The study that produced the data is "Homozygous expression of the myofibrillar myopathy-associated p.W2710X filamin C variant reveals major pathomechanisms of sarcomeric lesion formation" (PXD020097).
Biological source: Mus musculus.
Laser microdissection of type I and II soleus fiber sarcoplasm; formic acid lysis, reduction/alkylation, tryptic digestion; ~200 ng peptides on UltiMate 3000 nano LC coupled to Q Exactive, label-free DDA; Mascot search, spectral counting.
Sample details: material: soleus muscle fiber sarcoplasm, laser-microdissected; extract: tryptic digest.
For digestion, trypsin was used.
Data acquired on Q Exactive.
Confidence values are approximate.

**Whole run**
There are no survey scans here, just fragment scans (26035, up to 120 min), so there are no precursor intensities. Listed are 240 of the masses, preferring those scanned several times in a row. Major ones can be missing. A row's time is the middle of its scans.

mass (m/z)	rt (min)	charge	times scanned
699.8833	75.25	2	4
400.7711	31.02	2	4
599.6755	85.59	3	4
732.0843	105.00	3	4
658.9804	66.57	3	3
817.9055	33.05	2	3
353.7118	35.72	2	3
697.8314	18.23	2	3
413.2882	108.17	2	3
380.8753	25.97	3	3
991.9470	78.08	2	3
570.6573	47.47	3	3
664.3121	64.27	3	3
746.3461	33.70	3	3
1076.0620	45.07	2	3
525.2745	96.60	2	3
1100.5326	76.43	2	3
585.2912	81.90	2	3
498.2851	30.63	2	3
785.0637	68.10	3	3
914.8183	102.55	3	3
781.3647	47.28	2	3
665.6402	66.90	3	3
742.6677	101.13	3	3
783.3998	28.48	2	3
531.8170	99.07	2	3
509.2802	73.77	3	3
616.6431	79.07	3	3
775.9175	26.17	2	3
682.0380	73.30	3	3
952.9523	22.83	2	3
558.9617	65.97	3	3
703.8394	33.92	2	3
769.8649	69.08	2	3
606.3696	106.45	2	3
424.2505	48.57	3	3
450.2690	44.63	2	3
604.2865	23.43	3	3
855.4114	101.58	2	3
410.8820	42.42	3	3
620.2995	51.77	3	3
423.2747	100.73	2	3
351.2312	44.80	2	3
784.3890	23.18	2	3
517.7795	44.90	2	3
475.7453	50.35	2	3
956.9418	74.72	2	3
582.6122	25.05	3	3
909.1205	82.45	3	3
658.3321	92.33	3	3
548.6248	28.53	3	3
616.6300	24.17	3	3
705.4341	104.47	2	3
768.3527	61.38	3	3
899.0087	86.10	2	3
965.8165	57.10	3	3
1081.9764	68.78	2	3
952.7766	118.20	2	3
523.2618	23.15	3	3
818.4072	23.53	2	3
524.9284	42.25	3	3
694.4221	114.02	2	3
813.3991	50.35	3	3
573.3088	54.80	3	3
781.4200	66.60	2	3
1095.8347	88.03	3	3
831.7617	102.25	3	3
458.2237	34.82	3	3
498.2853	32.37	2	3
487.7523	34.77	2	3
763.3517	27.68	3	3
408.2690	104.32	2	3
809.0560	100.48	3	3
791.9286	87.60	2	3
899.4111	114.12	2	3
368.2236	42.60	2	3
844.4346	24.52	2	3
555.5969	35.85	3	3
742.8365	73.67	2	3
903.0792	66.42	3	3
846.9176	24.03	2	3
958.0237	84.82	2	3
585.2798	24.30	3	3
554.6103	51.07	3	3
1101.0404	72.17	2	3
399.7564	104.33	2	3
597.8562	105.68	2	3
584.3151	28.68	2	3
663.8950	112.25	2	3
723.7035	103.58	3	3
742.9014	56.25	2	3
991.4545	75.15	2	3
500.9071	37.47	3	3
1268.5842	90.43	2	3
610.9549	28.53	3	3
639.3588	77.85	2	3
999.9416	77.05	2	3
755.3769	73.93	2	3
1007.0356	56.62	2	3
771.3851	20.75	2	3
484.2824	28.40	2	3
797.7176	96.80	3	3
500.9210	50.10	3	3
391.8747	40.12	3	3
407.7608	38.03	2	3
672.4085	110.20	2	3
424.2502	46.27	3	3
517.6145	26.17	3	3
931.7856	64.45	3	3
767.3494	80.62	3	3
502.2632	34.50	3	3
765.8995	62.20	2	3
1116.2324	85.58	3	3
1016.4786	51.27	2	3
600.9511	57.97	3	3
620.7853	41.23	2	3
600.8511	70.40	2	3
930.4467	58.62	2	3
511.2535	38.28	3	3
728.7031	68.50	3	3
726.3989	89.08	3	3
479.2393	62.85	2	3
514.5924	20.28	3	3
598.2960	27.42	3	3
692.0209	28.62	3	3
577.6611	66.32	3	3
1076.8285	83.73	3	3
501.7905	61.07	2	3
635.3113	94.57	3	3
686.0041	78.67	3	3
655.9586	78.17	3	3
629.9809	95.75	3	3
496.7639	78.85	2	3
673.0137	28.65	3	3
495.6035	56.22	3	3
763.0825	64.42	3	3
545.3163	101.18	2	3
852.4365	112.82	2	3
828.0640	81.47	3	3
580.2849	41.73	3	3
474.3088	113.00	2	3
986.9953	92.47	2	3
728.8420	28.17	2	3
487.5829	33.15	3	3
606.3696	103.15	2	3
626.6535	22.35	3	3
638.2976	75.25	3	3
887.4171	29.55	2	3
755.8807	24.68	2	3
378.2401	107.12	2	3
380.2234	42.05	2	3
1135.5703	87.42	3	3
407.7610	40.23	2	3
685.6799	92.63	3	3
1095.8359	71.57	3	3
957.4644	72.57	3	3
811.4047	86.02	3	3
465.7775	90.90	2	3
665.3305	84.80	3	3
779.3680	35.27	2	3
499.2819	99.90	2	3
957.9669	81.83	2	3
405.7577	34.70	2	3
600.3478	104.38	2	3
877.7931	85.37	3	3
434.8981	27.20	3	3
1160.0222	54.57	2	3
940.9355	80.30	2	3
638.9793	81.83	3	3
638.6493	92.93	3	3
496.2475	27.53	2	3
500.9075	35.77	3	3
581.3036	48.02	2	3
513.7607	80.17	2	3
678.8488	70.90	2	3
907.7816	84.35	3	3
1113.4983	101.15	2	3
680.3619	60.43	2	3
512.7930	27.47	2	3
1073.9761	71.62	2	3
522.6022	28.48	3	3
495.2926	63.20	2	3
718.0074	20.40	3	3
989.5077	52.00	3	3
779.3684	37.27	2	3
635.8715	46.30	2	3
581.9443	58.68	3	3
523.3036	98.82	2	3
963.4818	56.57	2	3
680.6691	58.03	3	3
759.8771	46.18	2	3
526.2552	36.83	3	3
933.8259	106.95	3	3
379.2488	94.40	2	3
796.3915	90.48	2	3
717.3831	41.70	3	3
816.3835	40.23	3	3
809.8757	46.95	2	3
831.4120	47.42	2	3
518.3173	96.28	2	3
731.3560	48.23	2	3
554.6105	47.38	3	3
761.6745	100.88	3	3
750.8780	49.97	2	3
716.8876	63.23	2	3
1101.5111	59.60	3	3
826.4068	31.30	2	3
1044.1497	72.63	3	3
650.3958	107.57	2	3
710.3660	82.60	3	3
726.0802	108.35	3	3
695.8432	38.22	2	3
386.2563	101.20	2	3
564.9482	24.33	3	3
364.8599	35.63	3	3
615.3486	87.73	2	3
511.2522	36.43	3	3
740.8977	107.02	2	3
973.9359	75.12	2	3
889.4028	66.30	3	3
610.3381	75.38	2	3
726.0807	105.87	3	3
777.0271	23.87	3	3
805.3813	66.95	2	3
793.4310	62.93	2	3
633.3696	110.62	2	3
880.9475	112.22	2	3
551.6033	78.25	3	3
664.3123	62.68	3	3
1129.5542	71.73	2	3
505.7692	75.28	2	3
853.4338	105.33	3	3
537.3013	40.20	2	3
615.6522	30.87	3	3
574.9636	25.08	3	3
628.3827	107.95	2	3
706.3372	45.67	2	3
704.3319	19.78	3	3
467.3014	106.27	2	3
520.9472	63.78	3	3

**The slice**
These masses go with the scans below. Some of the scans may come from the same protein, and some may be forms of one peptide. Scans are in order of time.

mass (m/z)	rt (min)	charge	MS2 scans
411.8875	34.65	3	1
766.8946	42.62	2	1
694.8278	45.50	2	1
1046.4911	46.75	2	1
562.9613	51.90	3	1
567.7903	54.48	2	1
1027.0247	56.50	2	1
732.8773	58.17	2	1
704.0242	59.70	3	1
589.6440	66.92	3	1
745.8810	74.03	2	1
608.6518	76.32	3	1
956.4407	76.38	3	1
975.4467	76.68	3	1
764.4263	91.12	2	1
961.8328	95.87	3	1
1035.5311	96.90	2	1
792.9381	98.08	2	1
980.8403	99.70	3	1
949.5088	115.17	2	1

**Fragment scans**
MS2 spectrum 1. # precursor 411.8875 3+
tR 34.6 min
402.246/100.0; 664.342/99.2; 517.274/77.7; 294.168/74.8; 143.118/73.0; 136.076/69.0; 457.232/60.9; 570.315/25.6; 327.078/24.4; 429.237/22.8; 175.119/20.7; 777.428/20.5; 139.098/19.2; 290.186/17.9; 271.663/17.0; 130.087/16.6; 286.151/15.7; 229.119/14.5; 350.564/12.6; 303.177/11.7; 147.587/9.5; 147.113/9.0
Peak labels:
- y_1, 175.119
- y_2, 303.177
- y_3, 402.246
- y_4, 517.274
- y_5, 664.342
- y_6, 777.428
- b_2, 294.168
- b_2^2, 147.587
- b_3, 457.232
- b_3^2, 229.119
- b_4, 570.315
- y_2-NH3, 286.151
- a_3, 429.237
- imm. Y, 136.076
Assignment: RHYLFDVQR
P(correct): 99%

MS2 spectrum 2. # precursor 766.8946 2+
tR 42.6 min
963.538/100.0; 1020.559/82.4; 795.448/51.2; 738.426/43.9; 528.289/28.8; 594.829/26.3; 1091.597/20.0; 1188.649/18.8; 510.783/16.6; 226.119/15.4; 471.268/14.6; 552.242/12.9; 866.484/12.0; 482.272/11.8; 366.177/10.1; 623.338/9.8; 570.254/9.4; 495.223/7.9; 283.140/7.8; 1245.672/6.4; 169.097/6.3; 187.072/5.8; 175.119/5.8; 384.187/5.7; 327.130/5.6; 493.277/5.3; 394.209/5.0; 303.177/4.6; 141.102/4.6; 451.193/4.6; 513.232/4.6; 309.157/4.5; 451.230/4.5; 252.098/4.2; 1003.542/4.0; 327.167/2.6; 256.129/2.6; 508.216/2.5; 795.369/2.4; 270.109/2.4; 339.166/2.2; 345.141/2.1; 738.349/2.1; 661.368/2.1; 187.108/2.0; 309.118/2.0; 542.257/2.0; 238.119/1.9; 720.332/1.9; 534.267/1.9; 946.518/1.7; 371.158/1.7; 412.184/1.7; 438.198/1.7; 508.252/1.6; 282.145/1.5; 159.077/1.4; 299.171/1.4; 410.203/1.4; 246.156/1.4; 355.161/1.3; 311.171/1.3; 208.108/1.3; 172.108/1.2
Peak labels:
- y_1, 175.119
- y_2, 246.156
- y_3, 303.177
- y_5, 471.268
- y_6, 528.289
- y_8, 738.426
- y_9, 795.448
- y_10, 866.484
- y_11, 963.538
- y_11^2, 482.272
- y_12, 1020.559
- y_12^2, 510.783
- y_13, 1091.597
- y_14, 1188.649
- y_14^2, 594.829
- y_15, 1245.672
- y_15^2, 623.338
- b_2, 187.072
- b_4, 345.141
- b_6, 513.232
- b_7, 570.254
- b_9, 738.349
- b_10, 795.369
- y_11-NH3, 946.518
- y_12-NH3, 1003.542
- b_3-H2O, 270.109
- b_4-H2O, 327.130
- b_6-H2O, 495.223
- b_7-H2O, 552.242
- b_9-H2O, 720.332
- a_2, 159.077
- a_7, 542.257
- int PA-CO, 141.102
- int PA, 169.097
- int GPA, 226.119
- int TGP-H2O, 238.119
- int TGP, 256.129
- int GPAG, 283.140
- int TGPA, 327.167
- int PAGPA, 394.209
- int PAGPAG, 451.230
- int PAGPIG, 493.277
Assignment: GETGPAGPAGPIGPAGAR
P(correct): 99%

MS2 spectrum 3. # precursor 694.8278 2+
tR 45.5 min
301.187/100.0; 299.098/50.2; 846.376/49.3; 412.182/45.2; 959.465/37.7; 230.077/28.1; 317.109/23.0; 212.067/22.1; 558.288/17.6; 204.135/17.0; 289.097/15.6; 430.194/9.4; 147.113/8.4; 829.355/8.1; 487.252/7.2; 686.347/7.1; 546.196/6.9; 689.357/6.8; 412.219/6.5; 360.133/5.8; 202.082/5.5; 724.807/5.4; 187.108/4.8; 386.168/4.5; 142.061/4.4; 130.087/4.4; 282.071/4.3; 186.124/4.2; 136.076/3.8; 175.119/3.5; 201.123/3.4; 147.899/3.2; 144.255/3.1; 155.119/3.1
Peak labels:
- y_1, 147.113
- y_2, 204.135
- y_3, 301.187
- y_5, 487.252
- y_6, 558.288
- y_7, 686.347
- y_8, 846.376
- y_9, 959.465
- b_2, 230.077
- b_3, 317.109
- b_4, 430.194
- y_1-NH3, 130.087
- y_2-H2O, 186.124
- y_2-NH3, 187.108
- y_4-H2O, 412.219
- y_8-NH3, 829.355
- b_2-H2O, 212.067
- b_3-H2O, 299.098
- b_4-H2O, 412.182
- a_2, 202.082
- int SL, 201.123
- int C[+57.0215]Q, 289.097
- int C[+57.0215]QA, 360.133
- int QAGE, 386.168
Assignment: [+57.0215]-DGSLIC[+57.0215]QAGEPGK
P(correct): 70%

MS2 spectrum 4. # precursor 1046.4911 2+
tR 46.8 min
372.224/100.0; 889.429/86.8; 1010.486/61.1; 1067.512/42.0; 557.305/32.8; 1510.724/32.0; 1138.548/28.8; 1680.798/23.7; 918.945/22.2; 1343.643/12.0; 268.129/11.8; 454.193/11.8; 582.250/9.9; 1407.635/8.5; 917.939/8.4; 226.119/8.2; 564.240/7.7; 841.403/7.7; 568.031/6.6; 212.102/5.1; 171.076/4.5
Peak labels:
- y_4, 372.224
- y_6, 557.305
- y_11, 1010.486
- y_12, 1067.512
- y_13, 1138.548
- y_17, 1510.724
- y_19, 1680.798
- y_20^2, 889.429
- y_21^2, 917.939
- b_7, 582.250
- b_7-H2O, 564.240
- int P[+15.9949]G, 171.076
- int QP, 226.119
- int GPP[+15.9949], 268.129
- int PP[+15.9949]GAD, 454.193
Assignment: GEAGPP[+15.9949]GPAGFAGPP[+15.9949]GADGQPGAK
P(correct): 35%

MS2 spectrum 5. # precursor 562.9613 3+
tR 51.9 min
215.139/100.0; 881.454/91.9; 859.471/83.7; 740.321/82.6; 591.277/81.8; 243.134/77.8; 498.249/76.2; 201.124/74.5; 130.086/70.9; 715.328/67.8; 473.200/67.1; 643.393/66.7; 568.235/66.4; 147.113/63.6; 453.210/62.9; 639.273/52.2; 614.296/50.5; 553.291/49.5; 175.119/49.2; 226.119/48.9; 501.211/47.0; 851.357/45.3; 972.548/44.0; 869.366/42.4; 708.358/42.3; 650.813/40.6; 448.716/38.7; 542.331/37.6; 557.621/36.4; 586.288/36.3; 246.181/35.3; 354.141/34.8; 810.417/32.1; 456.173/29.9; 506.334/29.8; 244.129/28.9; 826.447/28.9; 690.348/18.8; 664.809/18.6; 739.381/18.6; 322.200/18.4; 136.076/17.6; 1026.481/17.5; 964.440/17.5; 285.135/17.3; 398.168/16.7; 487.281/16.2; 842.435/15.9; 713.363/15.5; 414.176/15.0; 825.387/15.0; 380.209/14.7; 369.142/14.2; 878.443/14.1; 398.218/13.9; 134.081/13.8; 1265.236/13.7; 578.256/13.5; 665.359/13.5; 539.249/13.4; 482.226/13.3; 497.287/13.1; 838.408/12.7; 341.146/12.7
Peak labels:
- y_1, 147.113
- y_2, 246.181
- y_4, 506.334
- y_5, 643.393
- y_5^2, 322.200
- y_7, 859.471
- y_8, 972.548
- y_11^2, 665.359
- b_4, 473.200
- b_5, 586.288
- b_6, 715.328
- b_10^2, 591.277
- b_11^2, 664.809
- y_1-NH3, 130.086
- y_7-NH3, 842.435
- b_3-NH3, 341.146
- b_4-NH3, 456.173
- b_5-NH3^2, 285.135
- b_9-H2O, 1026.481
- int SEH, 354.141
- int HFL, 398.218
- int EHF, 414.176
- int HFLV, 497.287
- int SEHF, 501.211
Assignment: NDKDIELSEHFLVK
P(correct): 99%
Likely interfering peptide: DKYTTVLETADYDR, charge 3, m/z 563.94; its peaks: y_1 175.119, b_2 244.129, y_3 453.210, y_4 568.235, y_5 639.273, b_6 708.358, y_6 740.321, y_7 869.366

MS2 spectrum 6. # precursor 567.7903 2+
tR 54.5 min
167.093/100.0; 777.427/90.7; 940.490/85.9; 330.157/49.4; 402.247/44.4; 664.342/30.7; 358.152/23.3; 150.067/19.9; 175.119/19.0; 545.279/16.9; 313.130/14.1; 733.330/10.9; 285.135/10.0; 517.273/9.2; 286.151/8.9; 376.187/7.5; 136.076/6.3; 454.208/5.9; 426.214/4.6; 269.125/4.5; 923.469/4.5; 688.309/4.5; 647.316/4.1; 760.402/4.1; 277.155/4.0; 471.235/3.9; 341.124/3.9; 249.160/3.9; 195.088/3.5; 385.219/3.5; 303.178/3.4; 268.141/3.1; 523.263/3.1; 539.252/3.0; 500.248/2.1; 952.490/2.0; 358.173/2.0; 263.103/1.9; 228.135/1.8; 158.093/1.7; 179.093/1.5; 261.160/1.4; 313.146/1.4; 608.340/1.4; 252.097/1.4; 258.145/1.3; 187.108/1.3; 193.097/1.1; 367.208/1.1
Compared with scan 1, this peptide measures about 99.07 Da lighter. The peaks in common include scan 1's y_1, y_2, y_3, y_4, y_5 and y_6. Moved by the same mass: that scan's b_2 to 195.088 (b_1 here), b_3 to 358.152 (b_2 here), b_4 to 471.235 (b_3 here).
Peak labels:
- y_1, 175.119
- y_2, 303.178
- y_3, 402.247
- y_4, 517.273
- y_5, 664.342
- y_6, 777.427
- y_7, 940.490
- b_1, 195.088
- b_2, 358.152
- b_3, 471.235
- b_5, 733.330
- y_1-NH3, 158.093
- y_2-NH3, 286.151
- y_3-NH3, 385.219
- y_4-NH3, 500.248
- y_5-NH3, 647.316
- y_6-NH3, 760.402
- y_7-NH3, 923.469
- a_1, 167.093
- a_2, 330.157
- int VQ, 228.135
- int YL-CO, 249.160
- int LF, 261.160
- int FD, 263.103
- int YL, 277.155
- int LFD, 376.187
- int YLFD, 539.252
- imm. Y, 136.076
Assignment: [+57.0215]-HYLFDVQR
P(correct): 70%
Could also be: H[+57.0215]YLFDVQR (20%)

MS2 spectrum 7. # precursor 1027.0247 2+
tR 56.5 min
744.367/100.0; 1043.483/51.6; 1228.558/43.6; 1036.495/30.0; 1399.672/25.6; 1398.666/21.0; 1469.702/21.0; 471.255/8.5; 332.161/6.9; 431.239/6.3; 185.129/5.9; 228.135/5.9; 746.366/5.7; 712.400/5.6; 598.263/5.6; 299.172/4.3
Peak labels:
- y_3, 431.239
- y_6, 744.367
- y_9, 1043.483
- y_11, 1228.558
- y_13, 1398.666
- y_14, 1469.702
- b_2, 185.129
- b_5, 471.255
- b_8, 712.400
- int NL, 228.135
- int NLA, 299.172
- int PSEHF, 598.263
- y_13 isotope, 1399.672
Assignment: IAATNLAGIGQPSDPSEHFK
P(correct): 90%

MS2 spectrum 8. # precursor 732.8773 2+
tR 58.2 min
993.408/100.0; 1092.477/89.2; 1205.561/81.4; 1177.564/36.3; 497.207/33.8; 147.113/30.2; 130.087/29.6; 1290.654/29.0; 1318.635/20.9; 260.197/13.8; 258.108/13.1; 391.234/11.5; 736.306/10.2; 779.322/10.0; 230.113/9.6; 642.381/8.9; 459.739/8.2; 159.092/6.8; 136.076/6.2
Peak labels:
- y_1, 147.113
- y_2, 260.197
- b_2, 258.108
- b_7, 993.408
- b_7^2, 497.207
- b_8, 1092.477
- b_9, 1205.561
- b_10, 1318.635
- y_1-NH3, 130.087
- a_2, 230.113
- a_9, 1177.564
- a_10, 1290.654
- imm. Y, 136.076
- imm. W, 159.092
Assignment: [+57.0215]-AEWYRDDVLLK
P(correct): 60%
Could also be: AE[+57.0215]WYRDDVLLK (10%)

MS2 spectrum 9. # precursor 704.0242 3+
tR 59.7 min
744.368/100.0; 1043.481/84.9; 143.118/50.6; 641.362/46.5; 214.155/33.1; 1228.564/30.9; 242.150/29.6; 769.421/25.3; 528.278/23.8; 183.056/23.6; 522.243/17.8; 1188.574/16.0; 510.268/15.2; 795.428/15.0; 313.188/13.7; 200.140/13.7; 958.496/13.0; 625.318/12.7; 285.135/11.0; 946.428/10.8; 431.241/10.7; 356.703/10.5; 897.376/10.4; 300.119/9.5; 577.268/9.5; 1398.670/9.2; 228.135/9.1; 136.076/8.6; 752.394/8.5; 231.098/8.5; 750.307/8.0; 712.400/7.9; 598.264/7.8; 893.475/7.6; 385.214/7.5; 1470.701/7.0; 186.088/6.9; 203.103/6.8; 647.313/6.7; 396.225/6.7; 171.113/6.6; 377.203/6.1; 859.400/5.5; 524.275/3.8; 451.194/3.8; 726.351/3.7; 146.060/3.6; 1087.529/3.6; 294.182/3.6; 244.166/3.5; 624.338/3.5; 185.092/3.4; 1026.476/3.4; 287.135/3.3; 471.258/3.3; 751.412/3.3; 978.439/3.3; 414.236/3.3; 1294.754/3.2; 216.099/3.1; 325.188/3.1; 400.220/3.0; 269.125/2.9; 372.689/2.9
Compared with scan 7, the neutral mass is about 57.02 Da heavier. Recurring here: scan 7's y_3, y_6, y_9, y_11 and y_13. Moved by the same mass: that scan's b_2 to 242.150, b_5 to 528.278, b_8 to 769.421.
Peak labels:
- y_2, 294.182
- y_3, 431.241
- y_5, 647.313
- y_6, 744.368
- y_6^2, 372.689
- y_7, 859.400
- y_8, 946.428
- y_9, 1043.481
- y_9^2, 522.243
- y_11, 1228.564
- y_13, 1398.670
- b_1, 171.113
- b_2, 242.150
- b_3, 313.188
- b_4, 414.236
- b_5, 528.278
- b_6, 641.362
- b_7, 712.400
- b_8, 769.421
- y_10-H2O^2, 577.268
- b_4-H2O, 396.225
- b_5-H2O, 510.268
- b_6-NH3, 624.338
- b_8-H2O, 751.412
- b_8-NH3, 752.394
- a_1, 143.118
- a_2, 214.155
- int PS, 185.092
- int GQ, 186.088
- int NL-CO, 200.140
- int TN, 216.099
- int NL, 228.135
- int ATN-H2O, 269.125
- int HF, 285.135
- int ATN, 287.135
- int PSD, 300.119
- int ATNL, 400.220
- int PSEH, 451.194
- int PSEHF, 598.264
Assignment: [+57.0215]-IAATNLAGIGQPSDPSEHFK
P(correct): 90%

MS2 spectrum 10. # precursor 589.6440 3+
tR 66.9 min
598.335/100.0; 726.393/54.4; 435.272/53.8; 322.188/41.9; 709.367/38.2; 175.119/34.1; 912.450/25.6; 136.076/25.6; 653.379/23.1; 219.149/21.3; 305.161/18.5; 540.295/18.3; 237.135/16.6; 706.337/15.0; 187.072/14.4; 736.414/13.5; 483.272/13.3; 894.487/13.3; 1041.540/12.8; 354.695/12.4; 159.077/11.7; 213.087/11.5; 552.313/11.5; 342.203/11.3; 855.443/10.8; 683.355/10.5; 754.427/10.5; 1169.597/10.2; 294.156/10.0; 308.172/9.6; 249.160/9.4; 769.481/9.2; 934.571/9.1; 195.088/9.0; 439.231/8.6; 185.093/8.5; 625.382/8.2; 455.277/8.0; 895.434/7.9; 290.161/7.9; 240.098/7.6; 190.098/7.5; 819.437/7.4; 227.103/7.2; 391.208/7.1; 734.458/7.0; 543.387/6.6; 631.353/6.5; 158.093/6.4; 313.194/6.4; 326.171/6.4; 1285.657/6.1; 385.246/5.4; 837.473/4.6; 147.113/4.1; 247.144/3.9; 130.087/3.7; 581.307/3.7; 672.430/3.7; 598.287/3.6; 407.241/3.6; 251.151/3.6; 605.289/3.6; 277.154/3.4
Peak labels:
- y_1, 175.119
- y_2, 322.188
- y_3, 435.272
- y_4, 598.335
- y_5, 726.393
- y_6, 855.443
- y_7, 912.450
- b_2, 247.144
- b_4, 483.272
- b_5, 540.295
- b_6, 653.379
- b_7, 754.427
- b_10, 1041.540
- b_11, 1169.597
- y_1-NH3, 158.093
- y_2-NH3, 305.161
- y_4-NH3, 581.307
- y_5-NH3, 709.367
- y_7-NH3, 895.434
- b_7-H2O, 736.414
- b_9-H2O, 894.487
- a_2, 219.149
- a_4, 455.277
- a_6, 625.382
- int TG, 159.077
- int GE, 187.072
- int HG, 195.088
- int VH, 237.135
- int YI-CO, 249.160
- int YI, 277.154
- int VHG, 294.156
- int HGL, 308.172
- int VHGL, 407.241
- imm. Y, 136.076
Assignment: FVVHGLTTGEQYIFR
P(correct): 99%

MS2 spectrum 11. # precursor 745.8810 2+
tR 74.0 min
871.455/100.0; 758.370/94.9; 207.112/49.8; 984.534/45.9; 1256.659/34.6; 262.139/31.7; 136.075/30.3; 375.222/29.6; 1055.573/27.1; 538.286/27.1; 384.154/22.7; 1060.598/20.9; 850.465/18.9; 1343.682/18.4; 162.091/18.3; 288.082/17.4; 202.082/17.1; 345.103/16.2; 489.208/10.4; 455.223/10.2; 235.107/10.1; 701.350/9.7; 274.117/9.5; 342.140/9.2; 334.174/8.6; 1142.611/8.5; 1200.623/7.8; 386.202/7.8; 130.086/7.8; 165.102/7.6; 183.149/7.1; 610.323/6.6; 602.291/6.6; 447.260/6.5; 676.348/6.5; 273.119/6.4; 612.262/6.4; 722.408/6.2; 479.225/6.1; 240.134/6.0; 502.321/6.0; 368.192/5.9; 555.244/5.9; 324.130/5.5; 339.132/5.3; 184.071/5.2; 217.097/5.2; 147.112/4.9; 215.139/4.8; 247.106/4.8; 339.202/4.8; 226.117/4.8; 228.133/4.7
Peak labels:
- y_1, 147.112
- y_2, 262.139
- y_3, 375.222
- y_4, 538.286
- y_5, 701.350
- y_6, 758.370
- y_7, 871.455
- y_8, 984.534
- y_9, 1055.573
- y_10, 1142.611
- y_12, 1256.659
- y_13, 1343.682
- b_2, 235.107
- y_1-NH3, 130.086
- b_2-H2O, 217.097
- b_3-H2O, 274.117
- b_6-H2O, 489.208
- b_7-H2O, 602.291
- a_2, 207.112
- int SGG-H2O, 184.071
- int SGG, 202.082
- int GGSA, 273.119
- int IGY, 334.174
- int GYY, 384.154
- int IIGY, 447.260
- int YYLD, 555.244
- imm. Y, 136.075
Assignment: FSGGSAIIGYYLDK
P(correct): 99%

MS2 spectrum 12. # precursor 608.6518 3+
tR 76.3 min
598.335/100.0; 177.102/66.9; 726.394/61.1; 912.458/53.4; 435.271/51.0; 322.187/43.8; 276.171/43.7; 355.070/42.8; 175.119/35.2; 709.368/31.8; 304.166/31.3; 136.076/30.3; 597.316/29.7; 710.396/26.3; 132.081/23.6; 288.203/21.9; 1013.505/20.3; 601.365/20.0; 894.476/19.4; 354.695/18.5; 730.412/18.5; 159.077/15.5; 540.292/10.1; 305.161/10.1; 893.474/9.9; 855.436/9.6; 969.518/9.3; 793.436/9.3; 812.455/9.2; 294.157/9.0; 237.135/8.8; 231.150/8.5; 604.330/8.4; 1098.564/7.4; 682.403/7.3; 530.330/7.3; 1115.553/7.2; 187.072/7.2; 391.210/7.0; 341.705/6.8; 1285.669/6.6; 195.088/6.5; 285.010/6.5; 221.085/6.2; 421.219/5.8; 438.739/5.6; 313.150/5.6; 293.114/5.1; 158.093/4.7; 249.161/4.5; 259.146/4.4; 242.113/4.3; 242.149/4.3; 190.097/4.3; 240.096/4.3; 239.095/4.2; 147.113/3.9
Compared with scan 10, this peptide measures about 57.02 Da heavier. Shared peaks include that scan's y_1, y_2, y_3, y_4, y_5, y_6 and y_7. Moved by the same mass: that scan's b_2 to 304.166, b_4 to 540.292, b_5 to 597.316, b_6 to 710.396, b_10 to 1098.564.
Peak labels:
- y_1, 175.119
- y_2, 322.187
- y_3, 435.271
- y_4, 598.335
- y_5, 726.394
- y_6, 855.436
- y_7, 912.458
- y_8, 1013.505
- b_2, 304.166
- b_4, 540.292
- b_5, 597.316
- b_6, 710.396
- b_9, 969.518
- b_10, 1098.564
- y_1-NH3, 158.093
- y_2-NH3, 305.161
- y_5-NH3, 709.368
- b_7-H2O, 793.436
- b_8-H2O, 894.476
- a_1, 177.102
- a_2, 276.171
- a_6, 682.403
- int TG, 159.077
- int GE, 187.072
- int HG, 195.088
- int VH, 237.135
- int VHG, 294.157
- imm. Y, 136.076
Assignment: [+57.0215]-FVVHGLTTGEQYIFR
P(correct): 70%

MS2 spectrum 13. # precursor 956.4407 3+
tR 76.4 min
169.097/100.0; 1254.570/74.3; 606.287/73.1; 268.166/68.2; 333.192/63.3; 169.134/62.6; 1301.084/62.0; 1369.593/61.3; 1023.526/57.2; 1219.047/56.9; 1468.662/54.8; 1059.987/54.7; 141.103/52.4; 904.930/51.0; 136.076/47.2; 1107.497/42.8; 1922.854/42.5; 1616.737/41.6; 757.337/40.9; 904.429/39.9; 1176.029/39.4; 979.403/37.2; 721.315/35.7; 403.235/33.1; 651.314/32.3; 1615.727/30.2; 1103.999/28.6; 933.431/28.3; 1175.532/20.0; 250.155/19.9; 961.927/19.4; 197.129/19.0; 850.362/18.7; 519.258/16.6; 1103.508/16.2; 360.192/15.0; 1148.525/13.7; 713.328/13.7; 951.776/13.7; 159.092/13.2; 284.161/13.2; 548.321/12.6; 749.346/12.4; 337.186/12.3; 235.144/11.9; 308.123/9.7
Peak labels:
- y_2, 333.192
- y_4, 519.258
- y_5, 606.287
- y_6, 721.315
- y_7, 850.362
- y_8, 979.403
- y_9, 1107.497
- y_10, 1254.570
- y_11, 1369.593
- y_12, 1468.662
- y_13, 1615.727
- y_16, 1922.854
- y_16^2, 961.927
- y_18^2, 1059.987
- y_19^2, 1103.508
- y_21^2, 1175.532
- y_22^2, 1219.047
- b_2, 169.097
- b_3, 268.166
- b_8, 749.346
- b_3-H2O, 250.155
- a_2, 141.103
- int PV-CO, 169.134
- int PV, 197.129
- int SPV, 284.161
- int YSG, 308.123
- int PVY, 360.192
- int PVSGYF, 651.314
- imm. Y, 136.076
- imm. W, 159.092
- y_21^2 isotope, 1176.029
- y_13 isotope, 1616.737
Assignment: APVYSGSSPVSGYFVDFKEEDSGEWK
P(correct): 99%

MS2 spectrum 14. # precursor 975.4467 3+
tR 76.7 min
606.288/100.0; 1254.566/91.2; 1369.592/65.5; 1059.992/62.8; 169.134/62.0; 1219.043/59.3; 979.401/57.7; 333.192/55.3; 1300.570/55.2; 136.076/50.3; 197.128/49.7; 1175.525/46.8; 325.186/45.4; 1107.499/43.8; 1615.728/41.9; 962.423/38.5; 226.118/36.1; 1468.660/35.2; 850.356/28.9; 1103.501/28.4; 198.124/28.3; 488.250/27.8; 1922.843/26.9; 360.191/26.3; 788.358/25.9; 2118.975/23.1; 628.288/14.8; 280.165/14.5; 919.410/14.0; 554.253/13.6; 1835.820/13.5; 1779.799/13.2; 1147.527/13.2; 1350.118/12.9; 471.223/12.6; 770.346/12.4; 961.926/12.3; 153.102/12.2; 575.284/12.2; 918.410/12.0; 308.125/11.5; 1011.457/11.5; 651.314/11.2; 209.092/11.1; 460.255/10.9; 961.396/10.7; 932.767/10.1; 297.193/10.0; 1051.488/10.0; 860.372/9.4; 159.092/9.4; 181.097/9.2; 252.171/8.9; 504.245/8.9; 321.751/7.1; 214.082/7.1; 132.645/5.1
Peak labels:
- y_2, 333.192
- y_5, 606.288
- y_7, 850.356
- y_8, 979.401
- y_9, 1107.499
- y_9^2, 554.253
- y_10, 1254.566
- y_11, 1369.592
- y_12, 1468.660
- y_13, 1615.728
- y_15, 1835.820
- y_15^2, 918.410
- y_16, 1922.843
- y_16^2, 961.926
- y_17^2, 1011.457
- y_18, 2118.975
- y_18^2, 1059.992
- y_19^2, 1103.501
- y_21^2, 1175.525
- y_22^2, 1219.043
- y_23^2, 1300.570
- y_24^2, 1350.118
- y_25^3, 932.767
- b_2, 226.118
- b_3, 325.186
- b_4, 488.250
- b_5, 575.284
- y_8-H2O, 961.396
- b_8-H2O, 788.358
- a_2, 198.124
- a_3, 297.193
- a_4, 460.255
- int PV-CO, 169.134
- int PV, 197.128
- int YSG, 308.125
- int PVY, 360.191
- int PVYSG, 504.245
- int PVSGYF, 651.314
- imm. Y, 136.076
- imm. W, 159.092
Assignment: [+57.0215]-APVYSGSSPVSGYFVDFKEEDSGEWK
P(correct): 50%

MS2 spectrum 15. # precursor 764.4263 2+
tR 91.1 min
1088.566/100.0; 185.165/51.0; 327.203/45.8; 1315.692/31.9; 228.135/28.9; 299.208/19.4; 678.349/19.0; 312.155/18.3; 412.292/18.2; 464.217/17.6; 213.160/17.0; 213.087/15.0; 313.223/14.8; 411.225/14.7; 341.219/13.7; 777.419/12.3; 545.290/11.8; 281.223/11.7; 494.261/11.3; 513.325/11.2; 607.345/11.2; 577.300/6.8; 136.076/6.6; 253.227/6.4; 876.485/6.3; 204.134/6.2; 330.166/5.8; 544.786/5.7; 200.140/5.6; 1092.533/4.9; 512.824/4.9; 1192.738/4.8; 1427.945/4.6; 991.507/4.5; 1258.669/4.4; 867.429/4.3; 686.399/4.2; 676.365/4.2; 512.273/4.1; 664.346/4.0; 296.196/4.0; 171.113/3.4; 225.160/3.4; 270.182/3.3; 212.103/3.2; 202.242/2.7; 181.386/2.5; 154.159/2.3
Peak labels:
- y_2, 204.134
- y_4, 464.217
- y_5, 577.300
- y_6, 678.349
- y_7, 777.419
- y_8, 876.485
- y_9, 991.507
- y_10, 1088.566
- y_10^2, 544.786
- y_12, 1258.669
- y_13, 1315.692
- b_2, 213.160
- b_3, 270.182
- b_4, 327.203
- a_2, 185.165
- a_4, 299.208
- int IG, 171.113
- int PD, 213.087
- int IGG, 228.135
- int PDV, 312.155
- int IGGL, 341.219
- int PDVV, 411.225
- int PDVVT, 512.273
Assignment: VIGGLPDVVTIMEGK
P(correct): 99%

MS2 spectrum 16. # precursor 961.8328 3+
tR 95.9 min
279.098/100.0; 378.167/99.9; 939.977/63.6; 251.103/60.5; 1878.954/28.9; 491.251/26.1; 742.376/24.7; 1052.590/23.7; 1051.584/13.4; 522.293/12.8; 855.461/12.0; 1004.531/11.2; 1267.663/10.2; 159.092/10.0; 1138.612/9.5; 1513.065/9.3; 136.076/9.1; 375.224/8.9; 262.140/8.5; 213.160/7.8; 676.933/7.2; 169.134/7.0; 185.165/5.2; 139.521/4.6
Peak labels:
- y_2, 262.140
- y_3, 375.224
- y_4, 522.293
- y_6, 742.376
- y_7, 855.461
- y_9, 1051.584
- y_10, 1138.612
- y_11, 1267.663
- y_17, 1878.954
- y_17^2, 939.977
- b_2, 279.098
- b_3, 378.167
- b_4, 491.251
- a_2, 251.103
- int VI-CO, 185.165
- int VI, 213.160
- imm. Y, 136.076
- imm. W, 159.092
Assignment: DYVIVTWKPPNTTTESPVIGYFIDK
P(correct): 99%

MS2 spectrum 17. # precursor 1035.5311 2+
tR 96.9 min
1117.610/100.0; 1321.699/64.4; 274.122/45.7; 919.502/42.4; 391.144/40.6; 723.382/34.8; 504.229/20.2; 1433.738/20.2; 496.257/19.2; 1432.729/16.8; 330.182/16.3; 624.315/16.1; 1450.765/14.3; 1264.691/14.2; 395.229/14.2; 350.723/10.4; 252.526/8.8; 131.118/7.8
Peak labels:
- y_3, 496.257
- y_4, 624.315
- y_5, 723.382
- y_7, 919.502
- y_9, 1117.610
- y_10, 1264.691
- y_11, 1321.699
- b_2, 274.122
- y_12-NH3, 1432.729
- b_4-H2O, 504.229
- int PTPV, 395.229
- y_12-NH3 isotope, 1433.738
Assignment: LC[+57.0215]FTVQGFPTPVVQWYK
P(correct): 99%

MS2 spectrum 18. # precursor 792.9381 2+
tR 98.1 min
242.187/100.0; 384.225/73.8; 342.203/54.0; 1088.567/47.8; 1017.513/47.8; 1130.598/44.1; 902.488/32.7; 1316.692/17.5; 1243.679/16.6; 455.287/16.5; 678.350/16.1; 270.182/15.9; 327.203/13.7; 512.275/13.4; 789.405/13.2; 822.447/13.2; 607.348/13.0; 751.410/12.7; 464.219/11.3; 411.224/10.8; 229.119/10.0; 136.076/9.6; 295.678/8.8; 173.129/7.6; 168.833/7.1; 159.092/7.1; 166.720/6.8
Peak labels:
- y_4, 464.219
- y_6, 678.350
- y_10, 1088.567
- b_2, 270.182
- b_3, 327.203
- b_4, 384.225
- a_2, 242.187
- int PDVV, 411.224
- int PDVVT, 512.275
Assignment: [+57.0215]-VIGGLPDVVTIMEGK
P(correct): 40%

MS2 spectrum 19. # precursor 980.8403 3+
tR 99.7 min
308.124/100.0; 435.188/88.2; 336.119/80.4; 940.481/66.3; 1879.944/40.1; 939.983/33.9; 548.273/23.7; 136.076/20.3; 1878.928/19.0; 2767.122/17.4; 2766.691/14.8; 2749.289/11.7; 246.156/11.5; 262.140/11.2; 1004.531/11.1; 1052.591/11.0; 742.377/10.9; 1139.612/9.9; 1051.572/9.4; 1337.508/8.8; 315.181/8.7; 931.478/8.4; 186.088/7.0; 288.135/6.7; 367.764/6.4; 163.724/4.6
Peak labels:
- y_2, 262.140
- y_6, 742.377
- y_17^2, 939.983
- b_2, 336.119
- b_3, 435.188
- b_4, 548.273
- a_2, 308.124
- int TW, 288.135
- int WK, 315.181
- imm. Y, 136.076
- y_17^2 isotope, 940.481
Assignment: [+57.0215]-DYVIVTWKPPNTTTESPVIGYFIDK
P(correct): 35%

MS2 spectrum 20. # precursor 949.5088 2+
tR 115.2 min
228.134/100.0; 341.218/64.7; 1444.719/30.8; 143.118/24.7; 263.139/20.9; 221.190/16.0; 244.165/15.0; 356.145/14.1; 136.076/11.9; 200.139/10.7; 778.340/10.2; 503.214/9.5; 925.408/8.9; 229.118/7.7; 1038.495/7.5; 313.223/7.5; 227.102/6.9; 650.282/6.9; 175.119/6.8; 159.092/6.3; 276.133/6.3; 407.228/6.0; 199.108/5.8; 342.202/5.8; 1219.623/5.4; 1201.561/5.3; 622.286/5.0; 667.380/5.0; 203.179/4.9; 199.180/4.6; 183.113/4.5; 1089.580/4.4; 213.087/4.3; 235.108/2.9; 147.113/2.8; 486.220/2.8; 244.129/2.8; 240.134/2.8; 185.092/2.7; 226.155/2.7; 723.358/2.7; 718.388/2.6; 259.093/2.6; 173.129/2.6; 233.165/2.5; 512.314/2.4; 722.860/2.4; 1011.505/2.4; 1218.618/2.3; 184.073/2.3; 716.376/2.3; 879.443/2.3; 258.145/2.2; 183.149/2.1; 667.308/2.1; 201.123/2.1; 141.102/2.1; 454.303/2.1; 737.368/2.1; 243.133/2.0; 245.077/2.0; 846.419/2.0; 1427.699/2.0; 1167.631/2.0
Peak labels:
- y_1, 147.113
- y_2, 244.165
- y_3, 407.228
- y_5, 667.380
- y_8, 1089.580
- y_9, 1218.618
- y_11, 1444.719
- y_11^2, 722.860
- b_2, 228.134
- b_3, 341.218
- b_4, 454.303
- y_2-H2O, 226.155
- y_11-NH3, 1427.699
- a_1, 143.118
- a_2, 200.139
- a_3, 313.223
- int PE-CO, 199.108
- int PE, 227.102
- int EE, 259.093
- int FQ, 276.133
- int PEE, 356.145
- int PEEF, 503.214
- int PEEFF, 650.282
- int PEEFFQ, 778.340
- imm. Y, 136.076
- y_11^2 isotope, 723.358
Assignment: [+57.0215]-LGLIPEEFFQFLYPK
P(correct): 75%

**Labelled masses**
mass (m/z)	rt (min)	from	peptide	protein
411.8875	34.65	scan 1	RHYLFDVQR	Atp5pb
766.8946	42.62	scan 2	GETGPAGPAGPIGPAGAR	Col1a1
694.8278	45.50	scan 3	[+57.0215]-DGSLIC[+57.0215]QAGEPGK (uncertain)	Myom2, if the peptide is right
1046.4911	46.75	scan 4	GEAGPP[+15.9949]GPAGFAGPP[+15.9949]GADGQPGAK (only a guess)	Col1a1, if the peptide is right
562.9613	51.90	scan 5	NDKDIELSEHFLVK	Myom2
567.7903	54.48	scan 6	[+57.0215]-HYLFDVQR (site uncertain)	Atp5pb
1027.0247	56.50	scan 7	IAATNLAGIGQPSDPSEHFK	Myom2
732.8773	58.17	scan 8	[+57.0215]-AEWYRDDVLLK (uncertain)	Myom2, if the peptide is right
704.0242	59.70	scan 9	[+57.0215]-IAATNLAGIGQPSDPSEHFK	Myom2
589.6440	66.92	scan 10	FVVHGLTTGEQYIFR	Myom2
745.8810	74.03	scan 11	FSGGSAIIGYYLDK	Myom2
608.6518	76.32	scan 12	[+57.0215]-FVVHGLTTGEQYIFR (uncertain)	Myom2, if the peptide is right
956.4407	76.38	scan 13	APVYSGSSPVSGYFVDFKEEDSGEWK	Myom2
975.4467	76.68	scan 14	[+57.0215]-APVYSGSSPVSGYFVDFKEEDSGEWK (only a guess)	Myom2, if the peptide is right
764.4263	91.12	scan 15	VIGGLPDVVTIMEGK	Myom2
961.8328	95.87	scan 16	DYVIVTWKPPNTTTESPVIGYFIDK	Myom2
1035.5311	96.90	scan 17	LC[+57.0215]FTVQGFPTPVVQWYK	Myom2
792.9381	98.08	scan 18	[+57.0215]-VIGGLPDVVTIMEGK (only a guess)	Myom2, if the peptide is right
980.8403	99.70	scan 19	[+57.0215]-DYVIVTWKPPNTTTESPVIGYFIDK (only a guess)	Myom2, if the peptide is right
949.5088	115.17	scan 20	[+57.0215]-LGLIPEEFFQFLYPK (uncertain)	Atp5pb, if the peptide is right

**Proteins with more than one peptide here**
- Scans 1 and 6: 2 peptides of ATP synthase peripheral stalk subunit b, mitochondrial (Atp5pb, Q9CQQ7). These scans cover residues 163-171 of its 256 residues. Scan 20 may belong here too.
- Scans 5, 7, 9, 10, 11, 13, 15, 16 and 17: 8 peptides of Myomesin 2 (Myom2, Q14BI5). These scans cover residues 173-189, 397-421, 669-683, 736-749, 785-804, 835-860, 1346-1360 and 1381-1394 of its 1463 residues. Scans 3, 8, 12, 14, 18 and 19 may belong here too.